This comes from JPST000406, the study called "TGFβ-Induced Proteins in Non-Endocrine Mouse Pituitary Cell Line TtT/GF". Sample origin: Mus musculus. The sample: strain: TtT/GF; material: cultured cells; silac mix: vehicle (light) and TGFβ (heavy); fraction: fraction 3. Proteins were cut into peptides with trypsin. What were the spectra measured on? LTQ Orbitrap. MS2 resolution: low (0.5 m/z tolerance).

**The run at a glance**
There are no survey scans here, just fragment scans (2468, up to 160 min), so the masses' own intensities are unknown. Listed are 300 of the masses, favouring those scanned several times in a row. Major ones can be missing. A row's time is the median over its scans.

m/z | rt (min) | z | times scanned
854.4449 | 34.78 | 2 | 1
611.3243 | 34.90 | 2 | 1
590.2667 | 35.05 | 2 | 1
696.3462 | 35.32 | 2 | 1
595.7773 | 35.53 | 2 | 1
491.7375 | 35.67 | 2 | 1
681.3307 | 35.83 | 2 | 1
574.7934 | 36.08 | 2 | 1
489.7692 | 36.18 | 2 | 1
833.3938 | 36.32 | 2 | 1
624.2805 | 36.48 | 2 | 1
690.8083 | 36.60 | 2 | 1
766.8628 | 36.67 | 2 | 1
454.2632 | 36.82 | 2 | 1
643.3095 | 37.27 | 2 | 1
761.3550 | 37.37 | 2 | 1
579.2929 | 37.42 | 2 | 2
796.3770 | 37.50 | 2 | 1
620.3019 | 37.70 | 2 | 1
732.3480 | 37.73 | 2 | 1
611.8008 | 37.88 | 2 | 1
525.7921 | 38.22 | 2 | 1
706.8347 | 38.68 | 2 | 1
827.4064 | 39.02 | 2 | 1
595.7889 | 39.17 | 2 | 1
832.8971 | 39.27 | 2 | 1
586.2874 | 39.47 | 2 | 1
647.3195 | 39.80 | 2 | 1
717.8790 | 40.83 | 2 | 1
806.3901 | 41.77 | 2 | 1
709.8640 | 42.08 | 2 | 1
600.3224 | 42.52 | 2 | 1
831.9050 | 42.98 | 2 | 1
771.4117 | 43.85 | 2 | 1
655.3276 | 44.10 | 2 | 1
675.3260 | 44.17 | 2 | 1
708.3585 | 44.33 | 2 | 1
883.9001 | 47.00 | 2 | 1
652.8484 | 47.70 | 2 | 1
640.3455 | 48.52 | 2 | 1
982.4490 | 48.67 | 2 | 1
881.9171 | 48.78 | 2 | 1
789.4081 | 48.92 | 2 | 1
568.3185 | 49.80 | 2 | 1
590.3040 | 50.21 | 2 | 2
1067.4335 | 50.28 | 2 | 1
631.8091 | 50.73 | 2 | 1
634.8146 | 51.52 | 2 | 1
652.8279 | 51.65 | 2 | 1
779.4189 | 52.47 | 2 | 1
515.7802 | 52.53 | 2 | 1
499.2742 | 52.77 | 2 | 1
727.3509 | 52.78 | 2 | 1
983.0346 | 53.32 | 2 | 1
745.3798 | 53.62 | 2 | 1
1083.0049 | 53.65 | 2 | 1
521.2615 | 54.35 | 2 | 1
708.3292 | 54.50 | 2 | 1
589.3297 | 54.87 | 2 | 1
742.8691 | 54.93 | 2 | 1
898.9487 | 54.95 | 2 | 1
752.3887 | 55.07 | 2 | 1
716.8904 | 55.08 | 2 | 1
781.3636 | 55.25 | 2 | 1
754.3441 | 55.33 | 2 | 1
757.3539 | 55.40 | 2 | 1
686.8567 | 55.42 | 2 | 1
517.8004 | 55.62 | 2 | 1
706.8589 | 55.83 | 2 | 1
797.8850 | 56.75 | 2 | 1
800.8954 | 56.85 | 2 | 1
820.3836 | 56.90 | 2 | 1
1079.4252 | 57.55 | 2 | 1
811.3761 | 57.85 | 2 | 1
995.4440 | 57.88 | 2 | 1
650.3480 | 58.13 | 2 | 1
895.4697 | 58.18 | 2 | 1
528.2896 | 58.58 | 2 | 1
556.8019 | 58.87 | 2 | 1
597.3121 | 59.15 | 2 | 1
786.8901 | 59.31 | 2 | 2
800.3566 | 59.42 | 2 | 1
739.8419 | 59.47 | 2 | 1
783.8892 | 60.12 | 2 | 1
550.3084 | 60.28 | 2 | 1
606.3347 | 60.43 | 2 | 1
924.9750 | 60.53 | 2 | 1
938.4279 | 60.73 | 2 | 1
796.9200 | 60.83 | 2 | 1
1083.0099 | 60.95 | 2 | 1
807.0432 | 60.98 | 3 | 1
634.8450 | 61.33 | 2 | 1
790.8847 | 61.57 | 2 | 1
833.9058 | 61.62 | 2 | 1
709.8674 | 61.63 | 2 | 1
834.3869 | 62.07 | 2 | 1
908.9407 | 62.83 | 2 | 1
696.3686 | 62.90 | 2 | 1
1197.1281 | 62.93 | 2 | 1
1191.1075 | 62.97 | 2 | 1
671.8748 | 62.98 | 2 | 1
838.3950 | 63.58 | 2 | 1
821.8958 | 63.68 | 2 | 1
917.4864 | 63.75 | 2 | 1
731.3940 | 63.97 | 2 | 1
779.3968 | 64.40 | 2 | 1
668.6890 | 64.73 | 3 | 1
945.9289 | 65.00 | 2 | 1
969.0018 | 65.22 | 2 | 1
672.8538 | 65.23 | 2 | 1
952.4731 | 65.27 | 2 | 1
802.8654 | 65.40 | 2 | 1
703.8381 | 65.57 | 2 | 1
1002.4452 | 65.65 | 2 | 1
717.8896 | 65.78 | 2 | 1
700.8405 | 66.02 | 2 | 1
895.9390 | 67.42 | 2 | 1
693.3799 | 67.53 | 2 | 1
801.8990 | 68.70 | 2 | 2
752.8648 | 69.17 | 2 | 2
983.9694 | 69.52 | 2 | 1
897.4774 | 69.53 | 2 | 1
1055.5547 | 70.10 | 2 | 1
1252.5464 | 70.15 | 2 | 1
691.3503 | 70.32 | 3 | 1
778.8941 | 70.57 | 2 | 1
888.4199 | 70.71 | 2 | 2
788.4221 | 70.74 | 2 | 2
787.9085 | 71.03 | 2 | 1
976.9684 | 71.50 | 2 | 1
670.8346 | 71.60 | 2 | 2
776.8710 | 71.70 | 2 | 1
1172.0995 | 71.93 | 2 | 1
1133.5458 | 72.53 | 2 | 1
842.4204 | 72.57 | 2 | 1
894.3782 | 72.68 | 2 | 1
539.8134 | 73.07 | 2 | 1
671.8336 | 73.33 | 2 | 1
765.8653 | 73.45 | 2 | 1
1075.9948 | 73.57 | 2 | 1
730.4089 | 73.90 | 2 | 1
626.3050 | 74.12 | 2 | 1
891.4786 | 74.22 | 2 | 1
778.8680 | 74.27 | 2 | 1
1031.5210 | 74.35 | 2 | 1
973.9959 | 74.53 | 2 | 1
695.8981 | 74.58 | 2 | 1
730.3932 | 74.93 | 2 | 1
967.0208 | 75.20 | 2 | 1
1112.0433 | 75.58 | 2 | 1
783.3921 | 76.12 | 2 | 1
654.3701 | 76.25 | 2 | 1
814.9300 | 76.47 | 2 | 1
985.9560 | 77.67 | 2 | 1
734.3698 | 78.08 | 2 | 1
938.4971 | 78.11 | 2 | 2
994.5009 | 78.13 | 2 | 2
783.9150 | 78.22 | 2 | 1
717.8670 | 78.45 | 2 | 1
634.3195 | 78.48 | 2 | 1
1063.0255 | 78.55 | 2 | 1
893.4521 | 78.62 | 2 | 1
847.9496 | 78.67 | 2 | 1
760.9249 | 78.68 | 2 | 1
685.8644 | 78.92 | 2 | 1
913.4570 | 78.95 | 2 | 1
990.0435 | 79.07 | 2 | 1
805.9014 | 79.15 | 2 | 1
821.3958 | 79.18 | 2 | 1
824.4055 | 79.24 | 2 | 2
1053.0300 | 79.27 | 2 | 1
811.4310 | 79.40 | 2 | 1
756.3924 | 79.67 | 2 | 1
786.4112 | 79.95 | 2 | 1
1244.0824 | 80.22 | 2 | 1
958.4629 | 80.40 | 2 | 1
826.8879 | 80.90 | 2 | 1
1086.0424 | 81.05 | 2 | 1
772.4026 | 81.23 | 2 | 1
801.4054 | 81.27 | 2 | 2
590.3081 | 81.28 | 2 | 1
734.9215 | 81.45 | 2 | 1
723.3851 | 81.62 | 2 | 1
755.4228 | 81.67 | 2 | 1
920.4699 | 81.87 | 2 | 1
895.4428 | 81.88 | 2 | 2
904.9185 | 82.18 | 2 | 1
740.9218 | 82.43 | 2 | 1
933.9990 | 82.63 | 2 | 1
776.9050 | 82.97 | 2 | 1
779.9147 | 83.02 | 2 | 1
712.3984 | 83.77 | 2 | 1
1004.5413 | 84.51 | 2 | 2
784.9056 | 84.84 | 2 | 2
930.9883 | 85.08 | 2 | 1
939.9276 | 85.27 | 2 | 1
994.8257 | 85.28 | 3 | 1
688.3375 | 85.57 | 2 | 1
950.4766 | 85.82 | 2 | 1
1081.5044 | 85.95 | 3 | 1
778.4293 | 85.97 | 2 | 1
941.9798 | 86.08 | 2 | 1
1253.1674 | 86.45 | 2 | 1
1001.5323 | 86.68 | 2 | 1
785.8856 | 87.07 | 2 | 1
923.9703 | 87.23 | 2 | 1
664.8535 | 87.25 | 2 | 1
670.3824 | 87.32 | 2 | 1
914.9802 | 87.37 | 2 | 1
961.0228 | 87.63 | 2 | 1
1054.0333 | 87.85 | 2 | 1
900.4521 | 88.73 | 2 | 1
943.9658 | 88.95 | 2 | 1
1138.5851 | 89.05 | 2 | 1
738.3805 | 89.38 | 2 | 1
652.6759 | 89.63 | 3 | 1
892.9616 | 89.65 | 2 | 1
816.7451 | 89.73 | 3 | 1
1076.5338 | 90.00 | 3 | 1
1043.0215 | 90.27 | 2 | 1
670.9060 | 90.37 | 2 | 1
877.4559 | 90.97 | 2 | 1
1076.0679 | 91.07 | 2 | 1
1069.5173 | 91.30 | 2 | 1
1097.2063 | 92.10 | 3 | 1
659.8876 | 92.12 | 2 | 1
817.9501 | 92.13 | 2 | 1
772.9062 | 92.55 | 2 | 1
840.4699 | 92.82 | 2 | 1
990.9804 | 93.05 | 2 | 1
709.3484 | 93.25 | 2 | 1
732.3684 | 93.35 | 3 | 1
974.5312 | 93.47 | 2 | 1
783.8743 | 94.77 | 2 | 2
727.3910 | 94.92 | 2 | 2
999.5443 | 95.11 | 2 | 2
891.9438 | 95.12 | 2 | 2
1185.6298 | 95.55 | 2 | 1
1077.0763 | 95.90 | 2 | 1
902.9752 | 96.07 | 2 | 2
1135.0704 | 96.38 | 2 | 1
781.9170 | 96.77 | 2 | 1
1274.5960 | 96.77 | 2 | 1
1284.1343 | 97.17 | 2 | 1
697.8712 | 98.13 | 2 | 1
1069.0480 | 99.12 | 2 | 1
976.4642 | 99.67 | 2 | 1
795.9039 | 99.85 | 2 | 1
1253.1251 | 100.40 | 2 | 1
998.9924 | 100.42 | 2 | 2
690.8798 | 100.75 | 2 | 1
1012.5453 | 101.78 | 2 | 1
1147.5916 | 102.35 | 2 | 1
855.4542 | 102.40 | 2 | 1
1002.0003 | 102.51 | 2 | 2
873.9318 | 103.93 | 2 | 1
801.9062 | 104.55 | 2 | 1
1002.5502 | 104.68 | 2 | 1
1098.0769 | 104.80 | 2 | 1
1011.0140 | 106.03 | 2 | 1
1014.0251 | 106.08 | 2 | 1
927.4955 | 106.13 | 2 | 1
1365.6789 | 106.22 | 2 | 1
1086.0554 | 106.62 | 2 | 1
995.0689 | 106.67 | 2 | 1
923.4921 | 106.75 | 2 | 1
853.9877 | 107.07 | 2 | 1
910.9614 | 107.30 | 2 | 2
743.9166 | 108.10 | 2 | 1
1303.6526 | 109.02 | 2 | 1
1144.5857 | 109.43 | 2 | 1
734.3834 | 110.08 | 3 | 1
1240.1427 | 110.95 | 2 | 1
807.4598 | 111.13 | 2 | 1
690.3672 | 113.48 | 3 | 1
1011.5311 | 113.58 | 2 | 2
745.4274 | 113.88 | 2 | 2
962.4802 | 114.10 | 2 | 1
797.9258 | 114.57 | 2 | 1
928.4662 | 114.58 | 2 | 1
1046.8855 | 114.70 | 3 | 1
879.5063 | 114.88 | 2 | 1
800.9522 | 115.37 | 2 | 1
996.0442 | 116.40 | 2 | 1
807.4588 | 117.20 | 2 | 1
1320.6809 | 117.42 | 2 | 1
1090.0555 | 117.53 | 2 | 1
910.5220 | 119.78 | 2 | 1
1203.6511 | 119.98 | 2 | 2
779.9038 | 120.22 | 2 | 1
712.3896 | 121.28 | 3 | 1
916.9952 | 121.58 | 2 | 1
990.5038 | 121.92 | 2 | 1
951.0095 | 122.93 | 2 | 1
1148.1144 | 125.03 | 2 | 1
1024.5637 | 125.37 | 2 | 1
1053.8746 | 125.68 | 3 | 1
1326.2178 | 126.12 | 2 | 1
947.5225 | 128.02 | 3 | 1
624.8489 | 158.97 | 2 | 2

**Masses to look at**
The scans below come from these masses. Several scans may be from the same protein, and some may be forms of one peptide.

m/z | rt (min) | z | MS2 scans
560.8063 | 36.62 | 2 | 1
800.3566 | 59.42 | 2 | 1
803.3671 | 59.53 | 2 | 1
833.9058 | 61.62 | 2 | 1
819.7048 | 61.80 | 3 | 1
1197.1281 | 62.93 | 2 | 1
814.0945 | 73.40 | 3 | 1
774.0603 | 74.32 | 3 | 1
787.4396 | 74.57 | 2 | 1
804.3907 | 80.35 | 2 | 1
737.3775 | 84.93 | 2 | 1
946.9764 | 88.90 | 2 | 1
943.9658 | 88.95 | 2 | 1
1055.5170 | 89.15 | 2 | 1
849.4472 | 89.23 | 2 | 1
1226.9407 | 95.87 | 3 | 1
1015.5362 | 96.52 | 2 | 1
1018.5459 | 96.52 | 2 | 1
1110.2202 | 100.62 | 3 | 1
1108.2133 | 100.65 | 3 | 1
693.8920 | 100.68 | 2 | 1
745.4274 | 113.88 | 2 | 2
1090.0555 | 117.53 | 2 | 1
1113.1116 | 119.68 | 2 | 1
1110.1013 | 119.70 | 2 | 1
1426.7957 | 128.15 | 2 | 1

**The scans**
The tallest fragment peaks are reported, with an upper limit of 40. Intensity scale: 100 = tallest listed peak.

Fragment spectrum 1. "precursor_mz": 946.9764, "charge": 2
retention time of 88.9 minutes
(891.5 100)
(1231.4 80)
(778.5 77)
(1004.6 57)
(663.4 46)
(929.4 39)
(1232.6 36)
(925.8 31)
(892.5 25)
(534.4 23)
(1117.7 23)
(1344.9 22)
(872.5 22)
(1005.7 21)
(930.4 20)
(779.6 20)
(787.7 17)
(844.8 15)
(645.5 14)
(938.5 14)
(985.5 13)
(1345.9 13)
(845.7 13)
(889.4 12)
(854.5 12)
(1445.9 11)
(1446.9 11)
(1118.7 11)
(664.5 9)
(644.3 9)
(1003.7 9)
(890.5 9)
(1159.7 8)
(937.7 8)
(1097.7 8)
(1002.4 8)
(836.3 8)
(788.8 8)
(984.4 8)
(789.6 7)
Fragment ions: y4 = 534.4; y5 = 663.4; y6 = 778.5; y7 = 891.5; y8 = 1004.6; y9 = 1117.7; y10 = 1231.4; y11 = 1344.9; y12 = 1445.9; y13(2+) = 787.7; b8 = 889.4; b9 = 1002.4; y14-18(2+) = 836.3; b6-18 = 644.3; b8-17 = 872.5; b9-18 = 984.4; b9-17 = 985.5; b10-18 = 1097.7; b6-17 or y5-18 = 645.5; y5+i = 664.5; y6+i = 779.6; b8+i = 890.5; y7+i = 892.5; y8+i = 1005.7; y9+i = 1118.7; y11+i = 1345.9
Plausible peptides:
#1 GFDQTINLILDESHER[Label:13C(6)] (99%)

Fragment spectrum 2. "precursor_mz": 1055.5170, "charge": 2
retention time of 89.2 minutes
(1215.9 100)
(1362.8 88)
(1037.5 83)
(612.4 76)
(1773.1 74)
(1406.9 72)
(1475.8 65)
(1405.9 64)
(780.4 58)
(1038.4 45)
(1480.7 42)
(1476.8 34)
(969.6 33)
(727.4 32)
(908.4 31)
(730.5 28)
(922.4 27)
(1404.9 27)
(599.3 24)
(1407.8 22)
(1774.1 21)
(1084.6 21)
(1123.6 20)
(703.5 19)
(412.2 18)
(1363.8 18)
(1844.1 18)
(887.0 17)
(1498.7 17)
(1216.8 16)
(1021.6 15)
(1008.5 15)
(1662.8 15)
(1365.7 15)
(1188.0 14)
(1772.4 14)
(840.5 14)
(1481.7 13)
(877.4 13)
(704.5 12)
Fragment ions: y4 = 412.2; y6 = 612.4; y7 = 727.4; y8 = 840.5; y9 = 969.6; y10 = 1084.6; y11 = 1215.9; y12 = 1362.8; y13 = 1475.8; y16 = 1773.1; y16(2+) = 887.0; y17 = 1844.1; b13 = 1498.7; b7-18 = 730.5; b8-18 = 877.4; b9-18 = 1008.5; b10-18 = 1123.6; b12-18 = 1365.7; b13-18 = 1480.7; y17(2+) or b17(2+) = 922.4; y11+i = 1216.8; y12+i = 1363.8; y13+i = 1476.8; b13-18+i = 1481.7; y16+i = 1774.1
Plausible peptides:
#1 EHAPSIIFMDEIDSIGSSR[Label:13C(6)] (99%)

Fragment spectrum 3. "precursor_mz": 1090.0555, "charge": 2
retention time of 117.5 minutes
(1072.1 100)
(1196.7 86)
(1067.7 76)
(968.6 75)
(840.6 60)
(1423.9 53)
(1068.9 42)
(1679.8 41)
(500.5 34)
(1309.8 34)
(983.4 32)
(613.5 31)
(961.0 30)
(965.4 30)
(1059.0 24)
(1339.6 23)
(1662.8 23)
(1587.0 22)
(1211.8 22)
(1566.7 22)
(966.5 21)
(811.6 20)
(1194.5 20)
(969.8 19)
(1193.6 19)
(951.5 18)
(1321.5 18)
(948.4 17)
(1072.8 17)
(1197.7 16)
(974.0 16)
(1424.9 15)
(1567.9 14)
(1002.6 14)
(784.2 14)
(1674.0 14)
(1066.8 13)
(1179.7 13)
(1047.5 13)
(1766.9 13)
Fragment ions: y4 = 500.5; y5 = 613.5; y7 = 840.6; y8 = 968.6; y9 = 1067.7; y10 = 1196.7; y11 = 1309.8; y12 = 1423.9; y13 = 1587.0; y14 = 1674.0; y17(2+) = 974.0; b9 = 983.4; b12 = 1339.6; b14 = 1566.7; b15 = 1679.8; b16 = 1766.9; y8-17 = 951.5; y10-17 = 1179.7; b11-18 = 1193.6; b11-17 = 1194.5; b15-17 = 1662.8; y8+i = 969.8; y10+i = 1197.7; y12+i = 1424.9; b14+i = 1567.9
Plausible peptides:
#1 TMADSSYNLEVQNILSFLK[Label:13C(6)] (99%)

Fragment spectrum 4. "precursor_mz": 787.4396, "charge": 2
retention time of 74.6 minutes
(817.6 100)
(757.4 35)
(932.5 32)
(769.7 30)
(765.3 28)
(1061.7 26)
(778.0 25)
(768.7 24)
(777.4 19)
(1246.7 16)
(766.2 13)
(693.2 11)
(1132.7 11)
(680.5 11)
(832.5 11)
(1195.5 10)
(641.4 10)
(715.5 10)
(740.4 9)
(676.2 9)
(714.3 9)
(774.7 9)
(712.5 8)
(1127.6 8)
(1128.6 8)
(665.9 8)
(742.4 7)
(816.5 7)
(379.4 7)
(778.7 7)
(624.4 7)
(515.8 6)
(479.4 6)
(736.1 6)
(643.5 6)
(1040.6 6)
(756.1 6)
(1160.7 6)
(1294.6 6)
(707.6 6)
Fragment ions: y3 = 379.4; y7 = 817.6; y8 = 932.5; y9 = 1061.7; y10 = 1132.7; y11 = 1246.7; y12(2+) = 680.5; b7 = 757.4; b11 = 1195.5; b12 = 1294.6; b6-18 = 624.4; b7-17 = 740.4; p-18(2+) = 778.7
Plausible peptides:
#1 TLINAEDPPMIVVR[Label:13C(6)] (99%)

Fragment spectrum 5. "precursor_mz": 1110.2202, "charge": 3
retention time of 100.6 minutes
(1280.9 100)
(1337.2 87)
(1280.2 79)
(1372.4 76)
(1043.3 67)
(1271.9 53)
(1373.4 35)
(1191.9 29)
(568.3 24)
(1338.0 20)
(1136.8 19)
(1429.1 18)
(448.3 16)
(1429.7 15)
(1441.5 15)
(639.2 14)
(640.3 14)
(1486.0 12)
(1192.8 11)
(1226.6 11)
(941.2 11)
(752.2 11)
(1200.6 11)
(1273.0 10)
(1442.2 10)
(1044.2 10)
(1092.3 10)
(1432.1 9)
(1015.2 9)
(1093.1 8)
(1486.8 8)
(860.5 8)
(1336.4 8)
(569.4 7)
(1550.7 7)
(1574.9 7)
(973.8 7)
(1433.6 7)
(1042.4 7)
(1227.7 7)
Fragment ions: y4 = 448.3; y8 = 860.5; y9 = 973.8; y17(2+) = 941.2; y19(2+) = 1043.3; y21(2+) = 1200.6; y22(2+) = 1280.2; y23(2+) = 1337.2; y24(2+) = 1372.4; y25(2+) = 1429.1; y26(2+) = 1486.0; b26(2+) = 1441.5; b29(2+) = 1574.9; b6-18 = 568.3; b7-18 = 639.2; b6-18+i = 569.4
Plausible peptides:
#1 ETGANLAIC[Carbamidomethyl]QWGFDDEANHLLLQNGLPAVR[Label:13C(6)] (90%)

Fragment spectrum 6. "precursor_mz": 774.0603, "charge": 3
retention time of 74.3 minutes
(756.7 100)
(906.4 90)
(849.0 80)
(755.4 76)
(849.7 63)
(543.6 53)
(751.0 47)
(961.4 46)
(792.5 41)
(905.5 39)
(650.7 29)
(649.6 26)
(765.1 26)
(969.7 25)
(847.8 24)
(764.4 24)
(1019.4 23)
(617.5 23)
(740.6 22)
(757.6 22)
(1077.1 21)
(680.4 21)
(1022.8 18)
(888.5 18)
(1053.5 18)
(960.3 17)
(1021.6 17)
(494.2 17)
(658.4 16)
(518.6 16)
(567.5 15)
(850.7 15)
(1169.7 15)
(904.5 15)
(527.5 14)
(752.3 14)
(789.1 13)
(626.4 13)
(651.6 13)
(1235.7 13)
Fragment ions: y6 = 792.5; y9(2+) = 543.6; y11(2+) = 650.7; y13(2+) = 756.7; y15(2+) = 849.0; y16(2+) = 905.5; y17(2+) = 969.7; b9 = 906.4; b10 = 1021.6; b12 = 1235.7; b15(2+) = 765.1; b9-18 = 888.5; b5-17 or y8(2+) = 494.2
Plausible peptides:
#1 APDVQLNAPDVDVHGPEWNLK[Label:13C(6)] (99%)

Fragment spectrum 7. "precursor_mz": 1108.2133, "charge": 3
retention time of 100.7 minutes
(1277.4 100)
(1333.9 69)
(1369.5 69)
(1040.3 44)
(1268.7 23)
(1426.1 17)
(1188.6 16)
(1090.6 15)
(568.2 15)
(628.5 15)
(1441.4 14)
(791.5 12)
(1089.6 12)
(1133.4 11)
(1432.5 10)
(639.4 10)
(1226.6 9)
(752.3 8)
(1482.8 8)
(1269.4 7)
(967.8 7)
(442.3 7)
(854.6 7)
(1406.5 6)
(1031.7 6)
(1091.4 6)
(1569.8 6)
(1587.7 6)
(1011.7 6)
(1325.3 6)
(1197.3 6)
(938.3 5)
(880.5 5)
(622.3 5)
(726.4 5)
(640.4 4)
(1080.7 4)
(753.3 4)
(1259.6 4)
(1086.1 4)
Relative to scan 5, the neutral mass is about 6.02 Da lighter. Shared peaks include scan 5's b26(2+). Shifted by that mass, divided by the ion's charge: that scan's y4 to 442.3, y8 to 854.6, y9 to 967.8, y17(2+) to 938.3, y19(2+) to 1040.3.
Fragment ions: y4 = 442.3; y7 = 726.4; y8 = 854.6; y9 = 967.8; y10 = 1080.7; y16(2+) = 880.5; y17(2+) = 938.3; y18(2+) = 1011.7; y19(2+) = 1040.3; y20(2+) = 1133.4; y21(2+) = 1197.3; y22(2+) = 1277.4; y23(2+) = 1333.9; y24(2+) = 1369.5; y25(2+) = 1426.1; y26(2+) = 1482.8; b26(2+) = 1441.4; b6-18 = 568.2; b7-18 = 639.4; b8-18 = 752.3; b26-18(2+) = 1432.5; b8-18+i = 753.3
Plausible peptides:
#1 ETGANLAIC[Carbamidomethyl]QWGFDDEANHLLLQNGLPAVR (99%)

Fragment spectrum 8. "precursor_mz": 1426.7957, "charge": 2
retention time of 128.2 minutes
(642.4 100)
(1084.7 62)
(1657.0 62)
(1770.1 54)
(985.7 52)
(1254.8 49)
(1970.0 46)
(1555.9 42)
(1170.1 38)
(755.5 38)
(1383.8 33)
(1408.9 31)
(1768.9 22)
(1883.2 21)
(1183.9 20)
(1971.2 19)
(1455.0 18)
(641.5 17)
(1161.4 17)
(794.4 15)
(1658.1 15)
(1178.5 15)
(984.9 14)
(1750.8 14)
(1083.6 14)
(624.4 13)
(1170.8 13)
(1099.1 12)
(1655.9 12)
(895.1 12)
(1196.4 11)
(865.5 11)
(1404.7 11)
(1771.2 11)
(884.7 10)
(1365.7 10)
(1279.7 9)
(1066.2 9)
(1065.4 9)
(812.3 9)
Fragment ions: y5 = 642.4; y6 = 755.5; y7 = 884.7; y8 = 985.7; y9 = 1084.7; y10 = 1183.9; y11 = 1254.8; y12 = 1383.8; y13 = 1455.0; y14 = 1555.9; y15 = 1657.0; y16 = 1770.1; y17 = 1883.2; y18 = 1970.0; y21(2+) = 1099.1; y23(2+) = 1170.1; b9 = 812.3; b12 = 1083.6; b13 = 1196.4; b19 = 1768.9; y5-18 = 624.4; y12-18 = 1365.7; y23-18(2+) = 1161.4; b9-18 = 794.4; b10-18 = 865.5; b14-18 = 1279.7; y15+i = 1658.1; y16+i = 1771.2; y18+i = 1971.2
Plausible peptides:
#1 TALLDAAGVASLLTTAEAVVTEIPK[Label:13C(6)]EEK[Label:13C(6)] (99%)

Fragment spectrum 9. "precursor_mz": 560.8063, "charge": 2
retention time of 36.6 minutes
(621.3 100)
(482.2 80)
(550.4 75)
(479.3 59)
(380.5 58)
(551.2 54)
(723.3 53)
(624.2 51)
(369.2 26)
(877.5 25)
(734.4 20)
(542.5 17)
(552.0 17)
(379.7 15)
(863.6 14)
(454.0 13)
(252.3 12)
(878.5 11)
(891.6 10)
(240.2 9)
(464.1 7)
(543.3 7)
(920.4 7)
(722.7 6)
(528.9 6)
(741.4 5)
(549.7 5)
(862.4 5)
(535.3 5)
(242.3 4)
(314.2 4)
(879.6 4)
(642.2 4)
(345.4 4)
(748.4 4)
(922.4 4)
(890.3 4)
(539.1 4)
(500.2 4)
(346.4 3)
Fragment ions: y2 = 252.3; y3 = 380.5; y4 = 479.3; y5 = 550.4; y6 = 621.3; y7 = 734.4; y8 = 863.6; b4 = 500.2; b6 = 642.2; b7 = 741.4; b2-18 = 240.2; b3-18 = 369.2; b4-18 = 482.2; b9-18 = 922.4
Plausible peptides:
#1 EQEIAAVQAR[Label:13C(6)] (99%)

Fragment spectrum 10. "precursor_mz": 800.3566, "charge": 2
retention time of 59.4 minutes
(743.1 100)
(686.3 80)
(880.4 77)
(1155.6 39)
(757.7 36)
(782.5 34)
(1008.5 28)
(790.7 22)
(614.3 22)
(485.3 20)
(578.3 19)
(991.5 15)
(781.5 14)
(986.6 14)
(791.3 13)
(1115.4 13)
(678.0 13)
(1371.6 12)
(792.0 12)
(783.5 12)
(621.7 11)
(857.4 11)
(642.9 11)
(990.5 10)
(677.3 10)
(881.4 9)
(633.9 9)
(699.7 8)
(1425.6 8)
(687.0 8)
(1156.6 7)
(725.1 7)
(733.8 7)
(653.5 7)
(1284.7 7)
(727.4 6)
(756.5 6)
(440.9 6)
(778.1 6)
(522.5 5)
Fragment ions: y3 = 485.3; y4 = 614.3; y6 = 880.4; y6(2+) = 440.9; y7 = 1008.5; y8 = 1155.6; y8(2+) = 578.3; y9 = 1284.7; y9(2+) = 642.9; y10 = 1371.6; y10(2+) = 686.3; y11(2+) = 743.1; b7 = 857.4; b8 = 986.6; b9 = 1115.4; b11 = 1425.6; y7-18 = 990.5; y7-17 = 991.5; y9-18(2+) = 633.9; y10-18(2+) = 677.3; y11-18(2+) = 733.8; p-18(2+) = 791.3; y6+i = 881.4; y8+i = 1156.6
Plausible peptides:
#1 DISEFQHEEFYR (99%)

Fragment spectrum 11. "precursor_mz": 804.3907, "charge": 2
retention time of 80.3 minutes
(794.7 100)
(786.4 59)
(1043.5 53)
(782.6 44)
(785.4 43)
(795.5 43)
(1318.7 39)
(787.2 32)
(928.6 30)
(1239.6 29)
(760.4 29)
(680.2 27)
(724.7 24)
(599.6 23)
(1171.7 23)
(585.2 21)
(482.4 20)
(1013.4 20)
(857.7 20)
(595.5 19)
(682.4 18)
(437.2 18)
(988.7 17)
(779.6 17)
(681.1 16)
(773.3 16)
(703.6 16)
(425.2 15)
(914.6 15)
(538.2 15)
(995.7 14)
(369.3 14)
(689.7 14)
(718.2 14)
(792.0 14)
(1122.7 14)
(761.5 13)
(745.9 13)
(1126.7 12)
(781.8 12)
Fragment ions: y3 = 369.3; y4 = 482.4; y5 = 595.5; y7 = 857.7; y8 = 928.6; y9 = 1043.5; y10 = 1171.7; y11 = 1318.7; y12(2+) = 724.7; b3 = 437.2; b5 = 680.2; b7 = 914.6; b8 = 1013.4; b9 = 1126.7; b10 = 1239.6
Plausible peptides:
#1 C[Carbamidomethyl]EFQDAYVLLSEK[Label:13C(6)] (99%)

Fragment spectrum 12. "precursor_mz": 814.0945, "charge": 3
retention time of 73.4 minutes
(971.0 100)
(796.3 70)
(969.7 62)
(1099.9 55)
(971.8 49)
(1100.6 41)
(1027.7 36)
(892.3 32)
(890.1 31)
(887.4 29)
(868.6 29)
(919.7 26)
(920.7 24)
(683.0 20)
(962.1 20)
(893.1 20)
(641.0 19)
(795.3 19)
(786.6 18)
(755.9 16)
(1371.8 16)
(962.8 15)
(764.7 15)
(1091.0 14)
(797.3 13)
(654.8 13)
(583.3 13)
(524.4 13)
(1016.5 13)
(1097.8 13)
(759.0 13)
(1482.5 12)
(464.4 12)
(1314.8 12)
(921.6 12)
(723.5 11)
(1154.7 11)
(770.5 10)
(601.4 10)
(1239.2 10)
Fragment ions: y9 = 887.4; y18(2+) = 892.3; y20(2+) = 971.0; y21(2+) = 1027.7; y23(2+) = 1099.9; y20-18(2+) = 962.1; b6-18 or b12-18(2+) = 583.3; y8-18 or y24-18(3+) = 770.5
Plausible peptides:
#1 IEGSITGPSVEIGTPDVDVHGLGGK[Label:13C(6)] (90%)

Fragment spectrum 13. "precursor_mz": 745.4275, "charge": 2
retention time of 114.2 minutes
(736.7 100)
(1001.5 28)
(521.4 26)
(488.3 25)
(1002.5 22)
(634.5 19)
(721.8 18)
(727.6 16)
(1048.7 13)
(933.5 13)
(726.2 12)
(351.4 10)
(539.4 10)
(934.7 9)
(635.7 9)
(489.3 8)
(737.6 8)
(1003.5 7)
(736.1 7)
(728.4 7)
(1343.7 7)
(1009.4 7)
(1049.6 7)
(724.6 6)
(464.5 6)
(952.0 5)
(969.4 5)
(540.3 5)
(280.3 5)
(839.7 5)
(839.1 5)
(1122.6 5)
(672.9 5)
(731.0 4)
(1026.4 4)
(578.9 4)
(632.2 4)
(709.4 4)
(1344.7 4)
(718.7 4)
Fragment ions: y2 = 280.3; y3 = 351.4; y4 = 464.5; y5 = 521.4; y6 = 634.5; y8 = 933.5; y9 = 1048.7; b5-18 = 539.4; b9-17 = 1009.4; b10-17 = 1122.6; p-18(2+) = 736.7; y6+i = 635.7; y8+i = 934.7; y9+i = 1049.6
Plausible peptides:
#1 QEAIDWLLGLAVR[Label:13C(6)] (99%)

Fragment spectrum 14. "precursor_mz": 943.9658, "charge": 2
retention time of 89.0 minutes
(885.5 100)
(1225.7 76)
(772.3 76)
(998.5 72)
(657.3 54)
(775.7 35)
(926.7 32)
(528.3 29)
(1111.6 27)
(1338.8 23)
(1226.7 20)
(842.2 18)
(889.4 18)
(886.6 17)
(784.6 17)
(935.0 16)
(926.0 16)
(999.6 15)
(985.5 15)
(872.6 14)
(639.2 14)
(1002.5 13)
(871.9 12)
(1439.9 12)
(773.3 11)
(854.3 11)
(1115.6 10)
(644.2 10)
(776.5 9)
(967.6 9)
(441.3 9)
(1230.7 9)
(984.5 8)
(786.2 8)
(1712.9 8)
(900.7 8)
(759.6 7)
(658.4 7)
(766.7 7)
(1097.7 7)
Compared with scan 1, this peptide measures about 6.02 Da lighter. Recurring here: scan 1's b8 and b9. Moved by the same mass: scan 1's y4 to 528.3, y5 to 657.3, y6 to 772.3, y7 to 885.5, y8 to 998.5.
Fragment ions: y3 = 441.3; y4 = 528.3; y5 = 657.3; y6 = 772.3; y7 = 885.5; y8 = 998.5; y9 = 1111.6; y10 = 1225.7; y11 = 1338.8; y12 = 1439.9; y13(2+) = 784.6; y14(2+) = 842.2; b8 = 889.4; b9 = 1002.5; b10 = 1115.6; b11 = 1230.7; b15 = 1712.9; y5-18 = 639.2; b6-18 = 644.2; b9-18 = 984.5; b9-17 = 985.5; b10-18 = 1097.7; p-18(2+) = 935.0; y5+i = 658.4; y6+i = 773.3; y7+i = 886.6; y8+i = 999.6; y10+i = 1226.7
Plausible peptides:
#1 GFDQTINLILDESHER (99%)

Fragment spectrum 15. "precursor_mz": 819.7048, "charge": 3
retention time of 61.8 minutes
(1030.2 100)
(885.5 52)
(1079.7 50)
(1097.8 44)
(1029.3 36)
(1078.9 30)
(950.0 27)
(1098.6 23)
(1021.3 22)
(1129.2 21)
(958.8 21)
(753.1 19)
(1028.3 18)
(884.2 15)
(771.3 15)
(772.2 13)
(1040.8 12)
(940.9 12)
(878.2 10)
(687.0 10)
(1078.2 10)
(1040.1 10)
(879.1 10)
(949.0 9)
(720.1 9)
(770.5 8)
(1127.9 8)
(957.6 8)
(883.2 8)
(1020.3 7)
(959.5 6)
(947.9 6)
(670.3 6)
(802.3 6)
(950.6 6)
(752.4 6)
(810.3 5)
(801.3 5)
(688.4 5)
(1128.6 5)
Fragment ions: y17(2+) = 885.5; y18(2+) = 950.0; y19(2+) = 1030.2; y20(2+) = 1079.7; y20(3+) = 720.1; y21(2+) = 1129.2; b6 = 688.4; b9 = 1029.3; b6-18 = 670.3
Plausible peptides:
#1 VTVVC[Carbamidomethyl]EPEDYAGVAAEMHGSDSK[Label:13C(6)] (90%)

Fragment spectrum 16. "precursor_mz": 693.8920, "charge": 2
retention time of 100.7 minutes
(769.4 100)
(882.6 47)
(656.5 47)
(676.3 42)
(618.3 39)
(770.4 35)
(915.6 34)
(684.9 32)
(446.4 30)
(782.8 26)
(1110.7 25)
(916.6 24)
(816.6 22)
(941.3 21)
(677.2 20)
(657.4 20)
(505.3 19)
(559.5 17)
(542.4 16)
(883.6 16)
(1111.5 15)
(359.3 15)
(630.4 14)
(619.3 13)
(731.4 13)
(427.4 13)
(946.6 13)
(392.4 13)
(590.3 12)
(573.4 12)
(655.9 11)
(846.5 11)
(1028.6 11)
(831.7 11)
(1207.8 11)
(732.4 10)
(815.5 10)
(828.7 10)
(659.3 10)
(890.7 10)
Fragment ions: y3 = 427.4; y4 = 542.4; y5 = 656.5; y6 = 769.4; y7 = 882.6; y9 = 1110.7; b3 = 392.4; b4 = 505.3; b5 = 618.3; b6 = 731.4; p-18(2+) = 684.9; b5+i = 619.3; y5+i = 657.4; y6+i = 770.4; y7+i = 883.6; y9+i = 1111.5
Plausible peptides:
#1 YLDLILNDFVR[Label:13C(6)] (99%)

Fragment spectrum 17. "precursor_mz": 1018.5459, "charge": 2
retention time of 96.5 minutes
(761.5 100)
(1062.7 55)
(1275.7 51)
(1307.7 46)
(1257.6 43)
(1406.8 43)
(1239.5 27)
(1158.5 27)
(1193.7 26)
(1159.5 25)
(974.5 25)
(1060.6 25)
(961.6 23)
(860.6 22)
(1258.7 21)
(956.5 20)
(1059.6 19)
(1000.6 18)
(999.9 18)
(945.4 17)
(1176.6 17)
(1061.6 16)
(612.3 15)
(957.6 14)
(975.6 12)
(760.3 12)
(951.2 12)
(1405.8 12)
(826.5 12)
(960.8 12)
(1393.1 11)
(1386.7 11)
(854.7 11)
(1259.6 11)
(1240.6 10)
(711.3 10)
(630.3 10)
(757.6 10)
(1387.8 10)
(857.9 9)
Fragment ions: y7 = 761.5; y8 = 860.6; y9 = 961.6; y10 = 1062.7; y11 = 1193.7; y12 = 1307.7; y13 = 1406.8; b6 = 630.3; b9 = 974.5; b11 = 1176.6; b12 = 1275.7; b6-18 = 612.3; b7-18 = 711.3; b8-17 = 826.5; b9-18 = 956.5; b11-18 = 1158.5; b12-18 = 1257.6; b9-18+i = 957.6; b9+i = 975.6; b12-18+i = 1258.7
Plausible peptides:
#1 TWGADVVNMTTVPEVVLAK[Label:13C(6)] (90%)

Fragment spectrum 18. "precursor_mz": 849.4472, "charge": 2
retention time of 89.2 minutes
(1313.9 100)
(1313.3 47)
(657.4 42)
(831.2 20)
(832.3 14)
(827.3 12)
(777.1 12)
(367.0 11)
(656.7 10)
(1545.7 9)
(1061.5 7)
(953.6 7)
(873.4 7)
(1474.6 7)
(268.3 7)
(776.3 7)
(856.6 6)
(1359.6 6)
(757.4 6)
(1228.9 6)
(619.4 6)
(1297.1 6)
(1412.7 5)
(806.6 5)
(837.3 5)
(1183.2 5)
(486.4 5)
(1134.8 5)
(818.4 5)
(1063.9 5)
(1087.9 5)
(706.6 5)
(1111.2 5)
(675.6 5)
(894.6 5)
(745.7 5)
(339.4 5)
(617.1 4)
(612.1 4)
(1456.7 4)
Fragment ions: y4 = 486.4; y5 = 617.1; y7 = 873.4; y11 = 1313.9; y11(2+) = 657.4; y12 = 1412.7; y13(2+) = 757.4; b9 = 953.6; b12 = 1359.6; b13 = 1474.6; b14 = 1545.7; b4-18 = 367.0; b13-18 = 1456.7
Plausible peptides:
#1 ALTVPELTQQMFDAK[Label:13C(6)] (99%)

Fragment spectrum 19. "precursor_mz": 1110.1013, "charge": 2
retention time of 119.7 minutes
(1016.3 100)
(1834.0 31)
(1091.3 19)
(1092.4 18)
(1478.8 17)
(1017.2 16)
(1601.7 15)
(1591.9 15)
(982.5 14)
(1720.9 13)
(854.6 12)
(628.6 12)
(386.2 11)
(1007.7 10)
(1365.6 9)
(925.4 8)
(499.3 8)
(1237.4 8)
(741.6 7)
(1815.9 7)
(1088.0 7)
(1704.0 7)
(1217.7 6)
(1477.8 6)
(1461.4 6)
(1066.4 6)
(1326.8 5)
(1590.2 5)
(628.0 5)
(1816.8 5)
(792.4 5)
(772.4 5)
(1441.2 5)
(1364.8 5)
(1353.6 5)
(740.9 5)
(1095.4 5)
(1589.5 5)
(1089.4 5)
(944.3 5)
Fragment ions: y4 = 386.2; y5 = 499.3; y6 = 628.6; y7 = 741.6; y8 = 854.6; y9 = 925.4; y10 = 982.5; y13 = 1353.6; y15 = 1601.7; b12 = 1365.6; b13 = 1478.8; b14 = 1591.9; b15 = 1720.9; b16 = 1834.0; y15-18(2+) = 792.4; b15-17 = 1704.0; b16-18 = 1815.9
Plausible peptides:
#1 LYNNITFEELGALLEIPAAK (99%)

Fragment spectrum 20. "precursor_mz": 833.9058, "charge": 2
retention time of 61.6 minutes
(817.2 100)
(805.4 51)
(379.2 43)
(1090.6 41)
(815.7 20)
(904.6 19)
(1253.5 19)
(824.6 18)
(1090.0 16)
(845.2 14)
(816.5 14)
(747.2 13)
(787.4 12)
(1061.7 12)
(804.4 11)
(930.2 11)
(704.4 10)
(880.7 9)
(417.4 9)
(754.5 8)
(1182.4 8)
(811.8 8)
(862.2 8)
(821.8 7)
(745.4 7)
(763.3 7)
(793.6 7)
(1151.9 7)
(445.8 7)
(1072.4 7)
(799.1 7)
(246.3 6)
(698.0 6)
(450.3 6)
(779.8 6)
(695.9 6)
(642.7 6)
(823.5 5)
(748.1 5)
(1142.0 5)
Fragment ions: y3 = 417.4; y7 = 805.4; y8 = 904.6; y9 = 1090.6; y10 = 1253.5; b6 = 763.3; y7-18 = 787.4; y9-18 = 1072.4; b6-18 = 745.4
Plausible peptides:
#1 VLNSYWVGEDSTYK[Label:13C(6)] (90%)

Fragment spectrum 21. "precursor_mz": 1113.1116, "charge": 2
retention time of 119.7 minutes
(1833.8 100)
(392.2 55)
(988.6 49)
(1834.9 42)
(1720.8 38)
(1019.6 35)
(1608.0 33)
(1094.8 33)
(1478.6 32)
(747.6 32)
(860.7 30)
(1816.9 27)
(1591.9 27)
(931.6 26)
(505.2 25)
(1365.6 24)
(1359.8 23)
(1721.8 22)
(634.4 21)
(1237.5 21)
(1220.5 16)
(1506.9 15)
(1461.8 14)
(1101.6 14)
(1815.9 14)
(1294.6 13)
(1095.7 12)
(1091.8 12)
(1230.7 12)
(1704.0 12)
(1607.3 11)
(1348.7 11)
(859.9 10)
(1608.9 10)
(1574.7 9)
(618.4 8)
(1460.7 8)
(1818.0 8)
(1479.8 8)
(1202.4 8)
Relative to scan 19, the neutral mass is about 6.02 Da heavier. The peaks in common include scan 19's b12, b13, b14 and b16. Moved by the same mass: that scan's y4 to 392.2, y6 to 634.4, y7 to 747.6, y8 to 860.7, y9 to 931.6.
Fragment ions: y4 = 392.2; y6 = 634.4; y7 = 747.6; y8 = 860.7; y9 = 931.6; y10 = 988.6; y11 = 1101.6; y12 = 1230.7; y13 = 1359.8; y14 = 1506.9; y15 = 1608.0; b5 = 618.4; b10 = 1237.5; b11 = 1294.6; b12 = 1365.6; b13 = 1478.6; b14 = 1591.9; b16 = 1833.8; b10-17 = 1220.5; b12-17 = 1348.7; b13-18 = 1460.7; b13-17 = 1461.8; b14-17 = 1574.7; b16-18 = 1815.9; b4 or y5 = 505.2; y16-17 or b15-17 = 1704.0; y16 or b15 = 1720.8; b16-17 or y17-18 = 1816.9; b13+i = 1479.8; y15+i = 1608.9
Plausible peptides:
#1 LYNNITFEELGALLEIPAAK[Label:13C(6)] (99%)

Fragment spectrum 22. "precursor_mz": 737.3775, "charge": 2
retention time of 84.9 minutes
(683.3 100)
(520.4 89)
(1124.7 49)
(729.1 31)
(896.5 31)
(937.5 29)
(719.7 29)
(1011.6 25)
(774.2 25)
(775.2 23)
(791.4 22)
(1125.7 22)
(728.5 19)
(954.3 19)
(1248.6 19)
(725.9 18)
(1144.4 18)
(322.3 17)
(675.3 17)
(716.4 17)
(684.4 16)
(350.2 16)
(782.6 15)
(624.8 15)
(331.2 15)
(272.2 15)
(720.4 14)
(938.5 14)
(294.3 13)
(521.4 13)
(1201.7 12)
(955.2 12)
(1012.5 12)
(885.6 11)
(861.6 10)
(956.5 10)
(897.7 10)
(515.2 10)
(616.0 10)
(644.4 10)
Fragment ions: y2 = 294.3; y4 = 520.4; y5 = 683.3; y6 = 782.6; y7 = 896.5; y8 = 1011.6; y9 = 1124.7; y10(2+) = 644.4; b2 = 350.2; b6 = 791.4; b7 = 954.3; b5-17 = 675.3; b6-17 = 774.2; b7-17 = 937.5; a2 = 322.3; p-18(2+) = 728.5; y4+i = 521.4; y5+i = 684.4; b7-17+i = 938.5; b7+i = 955.2; y8+i = 1012.5; y9+i = 1125.7
Plausible peptides:
#1 WYLDNVYPELR[Label:13C(6)] (99%)

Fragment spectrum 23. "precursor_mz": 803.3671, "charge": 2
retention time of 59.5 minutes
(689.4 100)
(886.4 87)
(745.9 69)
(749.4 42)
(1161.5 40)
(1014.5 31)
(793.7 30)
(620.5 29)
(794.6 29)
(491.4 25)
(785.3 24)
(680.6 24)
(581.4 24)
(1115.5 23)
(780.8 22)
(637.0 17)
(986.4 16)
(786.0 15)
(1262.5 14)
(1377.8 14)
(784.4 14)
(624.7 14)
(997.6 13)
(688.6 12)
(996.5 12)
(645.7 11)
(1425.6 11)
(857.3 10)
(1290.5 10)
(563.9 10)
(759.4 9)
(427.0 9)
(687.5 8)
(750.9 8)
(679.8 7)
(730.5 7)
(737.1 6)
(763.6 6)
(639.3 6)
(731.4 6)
Compared with scan 10, this peptide measures about 6.02 Da heavier. Shared peaks include scan 10's b7, b8, b9 and b11. Shifted by that mass: scan 10's y3 to 491.4, y4 to 620.5, y6 to 886.4, y7 to 1014.5, y8 to 1161.5.
Fragment ions: y3 = 491.4; y4 = 620.5; y5 = 749.4; y6 = 886.4; y7 = 1014.5; y8 = 1161.5; y8(2+) = 581.4; y9 = 1290.5; y9(2+) = 645.7; y10 = 1377.8; y10(2+) = 689.4; y11(2+) = 745.9; b7 = 857.3; b8 = 986.4; b9 = 1115.5; b10 = 1262.5; b11 = 1425.6; y7-18 = 996.5; y9-18(2+) = 637.0; y11-18(2+) = 737.1
Plausible peptides:
#1 DISEFQHEEFYR[Label:13C(6)] (99%)

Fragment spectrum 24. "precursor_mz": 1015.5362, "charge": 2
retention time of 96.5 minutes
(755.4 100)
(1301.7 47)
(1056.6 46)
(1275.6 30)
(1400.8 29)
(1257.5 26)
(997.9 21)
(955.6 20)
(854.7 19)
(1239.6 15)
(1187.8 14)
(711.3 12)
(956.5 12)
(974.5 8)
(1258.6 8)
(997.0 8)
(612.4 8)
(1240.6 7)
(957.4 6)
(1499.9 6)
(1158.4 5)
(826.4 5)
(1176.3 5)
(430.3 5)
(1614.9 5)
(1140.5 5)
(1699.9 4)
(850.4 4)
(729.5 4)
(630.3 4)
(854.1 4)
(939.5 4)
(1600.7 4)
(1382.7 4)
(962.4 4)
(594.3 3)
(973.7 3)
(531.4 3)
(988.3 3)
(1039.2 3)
Compared with scan 17, this peptide measures about 6.02 Da lighter. The peaks in common include scan 17's b6, b9 and b12. Shifted by that mass: scan 17's y7 to 755.4, y8 to 854.7, y9 to 955.6, y10 to 1056.6, y11 to 1187.8.
Fragment ions: y4 = 430.3; y7 = 755.4; y8 = 854.7; y9 = 955.6; y10 = 1056.6; y11 = 1187.8; y11(2+) = 594.3; y12 = 1301.7; y13 = 1400.8; y14 = 1499.9; y15 = 1614.9; b6 = 630.3; b7 = 729.5; b9 = 974.5; b12 = 1275.6; b15 = 1600.7; b16 = 1699.9; y13-18 = 1382.7; b6-18 = 612.4; b7-18 = 711.3; b8-17 = 826.4; b11-18 = 1158.4; b12-18 = 1257.5
Plausible peptides:
#1 TWGADVVNMTTVPEVVLAK (99%)

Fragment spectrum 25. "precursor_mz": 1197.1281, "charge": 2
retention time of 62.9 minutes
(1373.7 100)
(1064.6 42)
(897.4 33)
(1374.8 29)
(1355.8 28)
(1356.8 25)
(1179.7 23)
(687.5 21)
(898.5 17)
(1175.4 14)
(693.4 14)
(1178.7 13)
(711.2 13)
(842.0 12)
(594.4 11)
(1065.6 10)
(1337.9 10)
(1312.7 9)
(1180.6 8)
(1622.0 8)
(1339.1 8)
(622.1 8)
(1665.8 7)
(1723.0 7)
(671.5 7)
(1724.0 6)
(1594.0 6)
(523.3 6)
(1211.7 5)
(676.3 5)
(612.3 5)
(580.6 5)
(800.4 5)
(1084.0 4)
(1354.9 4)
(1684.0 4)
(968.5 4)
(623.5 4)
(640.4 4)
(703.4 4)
Fragment ions: y5 = 671.5; y6 = 800.4; y11 = 1373.7; y11(2+) = 687.5; y14(2+) = 842.0; y20(2+) = 1084.0; b7 = 640.4; b8 = 711.2; b16 = 1594.0; b17 = 1723.0; y11-18 = 1355.8; y14-17 = 1665.8; b7-17 = 623.5; b8-18 = 693.4; a7 = 612.3; y11-18+i = 1356.8; y11+i = 1374.8; b17+i = 1724.0
Plausible peptides:
#1 LLAVAATAPPDAPNR[Label:13C(6)]EEVFDER[Label:13C(6)] (90%)

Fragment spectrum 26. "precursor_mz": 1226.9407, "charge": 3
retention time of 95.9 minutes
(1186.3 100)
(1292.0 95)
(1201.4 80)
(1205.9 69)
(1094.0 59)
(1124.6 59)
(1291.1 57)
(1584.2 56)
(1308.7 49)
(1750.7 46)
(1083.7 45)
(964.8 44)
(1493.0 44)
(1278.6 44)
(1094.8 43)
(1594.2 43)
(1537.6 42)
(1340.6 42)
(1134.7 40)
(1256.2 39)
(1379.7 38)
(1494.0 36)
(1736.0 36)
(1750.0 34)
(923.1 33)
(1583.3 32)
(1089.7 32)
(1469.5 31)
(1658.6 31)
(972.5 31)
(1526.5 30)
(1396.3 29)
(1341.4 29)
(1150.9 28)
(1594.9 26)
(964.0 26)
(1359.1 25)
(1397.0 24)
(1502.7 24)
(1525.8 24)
Fragment ions: y9 = 964.8; y10 = 1124.6; y12 = 1308.7; y13 = 1379.7; y14 = 1493.0; y17 = 1736.0; y21(2+) = 1083.7; y25(2+) = 1291.1; y26(2+) = 1340.6; y28(2+) = 1469.5; y29(2+) = 1525.8; y30(2+) = 1583.3; b17(2+) = 923.1; b18(2+) = 972.5; b21(2+) = 1094.0; b22(2+) = 1150.9; b23(2+) = 1186.3; b25(2+) = 1278.6; b30(2+) = 1537.6; b31(2+) = 1594.2; b34(2+) = 1750.0; y14+i = 1494.0
Plausible peptides:
#1 LADDVDLEQVANETHGHVGADLAALC[Carbamidomethyl]SEAALQAIR[Label:13C(6)] (90%)

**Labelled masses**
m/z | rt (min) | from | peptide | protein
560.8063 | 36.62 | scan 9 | EQEIAAVQAR[Label:13C(6)] | Rrbp1
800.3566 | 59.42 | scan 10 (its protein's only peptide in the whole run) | DISEFQHEEFYR | Trap1 (rests on one peptide)
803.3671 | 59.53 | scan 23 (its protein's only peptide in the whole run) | DISEFQHEEFYR[Label:13C(6)] | Trap1 (rests on one peptide)
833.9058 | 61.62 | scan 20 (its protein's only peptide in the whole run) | VLNSYWVGEDSTYK[Label:13C(6)] | Rpl15 (rests on one peptide)
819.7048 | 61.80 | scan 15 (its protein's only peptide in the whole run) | VTVVC[Carbamidomethyl]EPEDYAGVAAEMHGSDSK[Label:13C(6)] | Atic (rests on one peptide)
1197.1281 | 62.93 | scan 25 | LLAVAATAPPDAPNR[Label:13C(6)]EEVFDER[Label:13C(6)] | Vcl
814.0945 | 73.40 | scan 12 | IEGSITGPSVEIGTPDVDVHGLGGK[Label:13C(6)] | Ahnak
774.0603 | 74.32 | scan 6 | APDVQLNAPDVDVHGPEWNLK[Label:13C(6)] | Ahnak
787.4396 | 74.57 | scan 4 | TLINAEDPPMIVVR[Label:13C(6)] | Iqgap1
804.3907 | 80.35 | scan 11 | C[Carbamidomethyl]EFQDAYVLLSEK[Label:13C(6)] | Hspd1
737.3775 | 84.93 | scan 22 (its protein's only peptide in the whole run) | WYLDNVYPELR[Label:13C(6)] | Galnt2 (rests on one peptide)
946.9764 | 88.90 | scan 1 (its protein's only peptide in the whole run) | GFDQTINLILDESHER[Label:13C(6)] | Lsm8 (rests on one peptide)
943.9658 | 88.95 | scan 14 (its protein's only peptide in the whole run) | GFDQTINLILDESHER | Lsm8 (rests on one peptide)
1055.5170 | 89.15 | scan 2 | EHAPSIIFMDEIDSIGSSR[Label:13C(6)] | Psmc5
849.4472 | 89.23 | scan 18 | ALTVPELTQQMFDAK[Label:13C(6)] | Tubb4b (or a close relative)
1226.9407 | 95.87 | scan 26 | LADDVDLEQVANETHGHVGADLAALC[Carbamidomethyl]SEAALQAIR[Label:13C(6)] | Vcp
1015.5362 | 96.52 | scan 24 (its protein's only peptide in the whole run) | TWGADVVNMTTVPEVVLAK | Mtap (rests on one peptide)
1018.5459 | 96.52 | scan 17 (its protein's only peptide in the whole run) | TWGADVVNMTTVPEVVLAK[Label:13C(6)] | Mtap (rests on one peptide)
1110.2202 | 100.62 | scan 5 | ETGANLAIC[Carbamidomethyl]QWGFDDEANHLLLQNGLPAVR[Label:13C(6)] | Cct5
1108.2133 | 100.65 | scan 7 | ETGANLAIC[Carbamidomethyl]QWGFDDEANHLLLQNGLPAVR | Cct5
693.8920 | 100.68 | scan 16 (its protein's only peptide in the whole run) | YLDLILNDFVR[Label:13C(6)] | Kars1 (rests on one peptide)
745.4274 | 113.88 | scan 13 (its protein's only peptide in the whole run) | QEAIDWLLGLAVR[Label:13C(6)] | RTRAF (rests on one peptide)
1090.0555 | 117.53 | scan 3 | TMADSSYNLEVQNILSFLK[Label:13C(6)] | Fermt2
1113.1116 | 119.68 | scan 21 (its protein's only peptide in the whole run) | LYNNITFEELGALLEIPAAK[Label:13C(6)] | Cops4 (rests on one peptide)
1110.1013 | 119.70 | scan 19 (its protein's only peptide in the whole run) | LYNNITFEELGALLEIPAAK | Cops4 (rests on one peptide)
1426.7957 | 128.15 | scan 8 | TALLDAAGVASLLTTAEAVVTEIPK[Label:13C(6)]EEK[Label:13C(6)] | Hspd1

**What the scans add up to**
- Scans 6 and 12: 2 peptides of AHNAK nucleoprotein (Ahnak, E9Q616). These scans cover residues 410-434 and 3181-3201 of its 5656 residues.
- Scans 8 and 11: 2 peptides of 60 kDa heat shock protein, mitochondrial (Hspd1, P63038). These scans cover residues 237-249 and 527-554 of its 573 residues.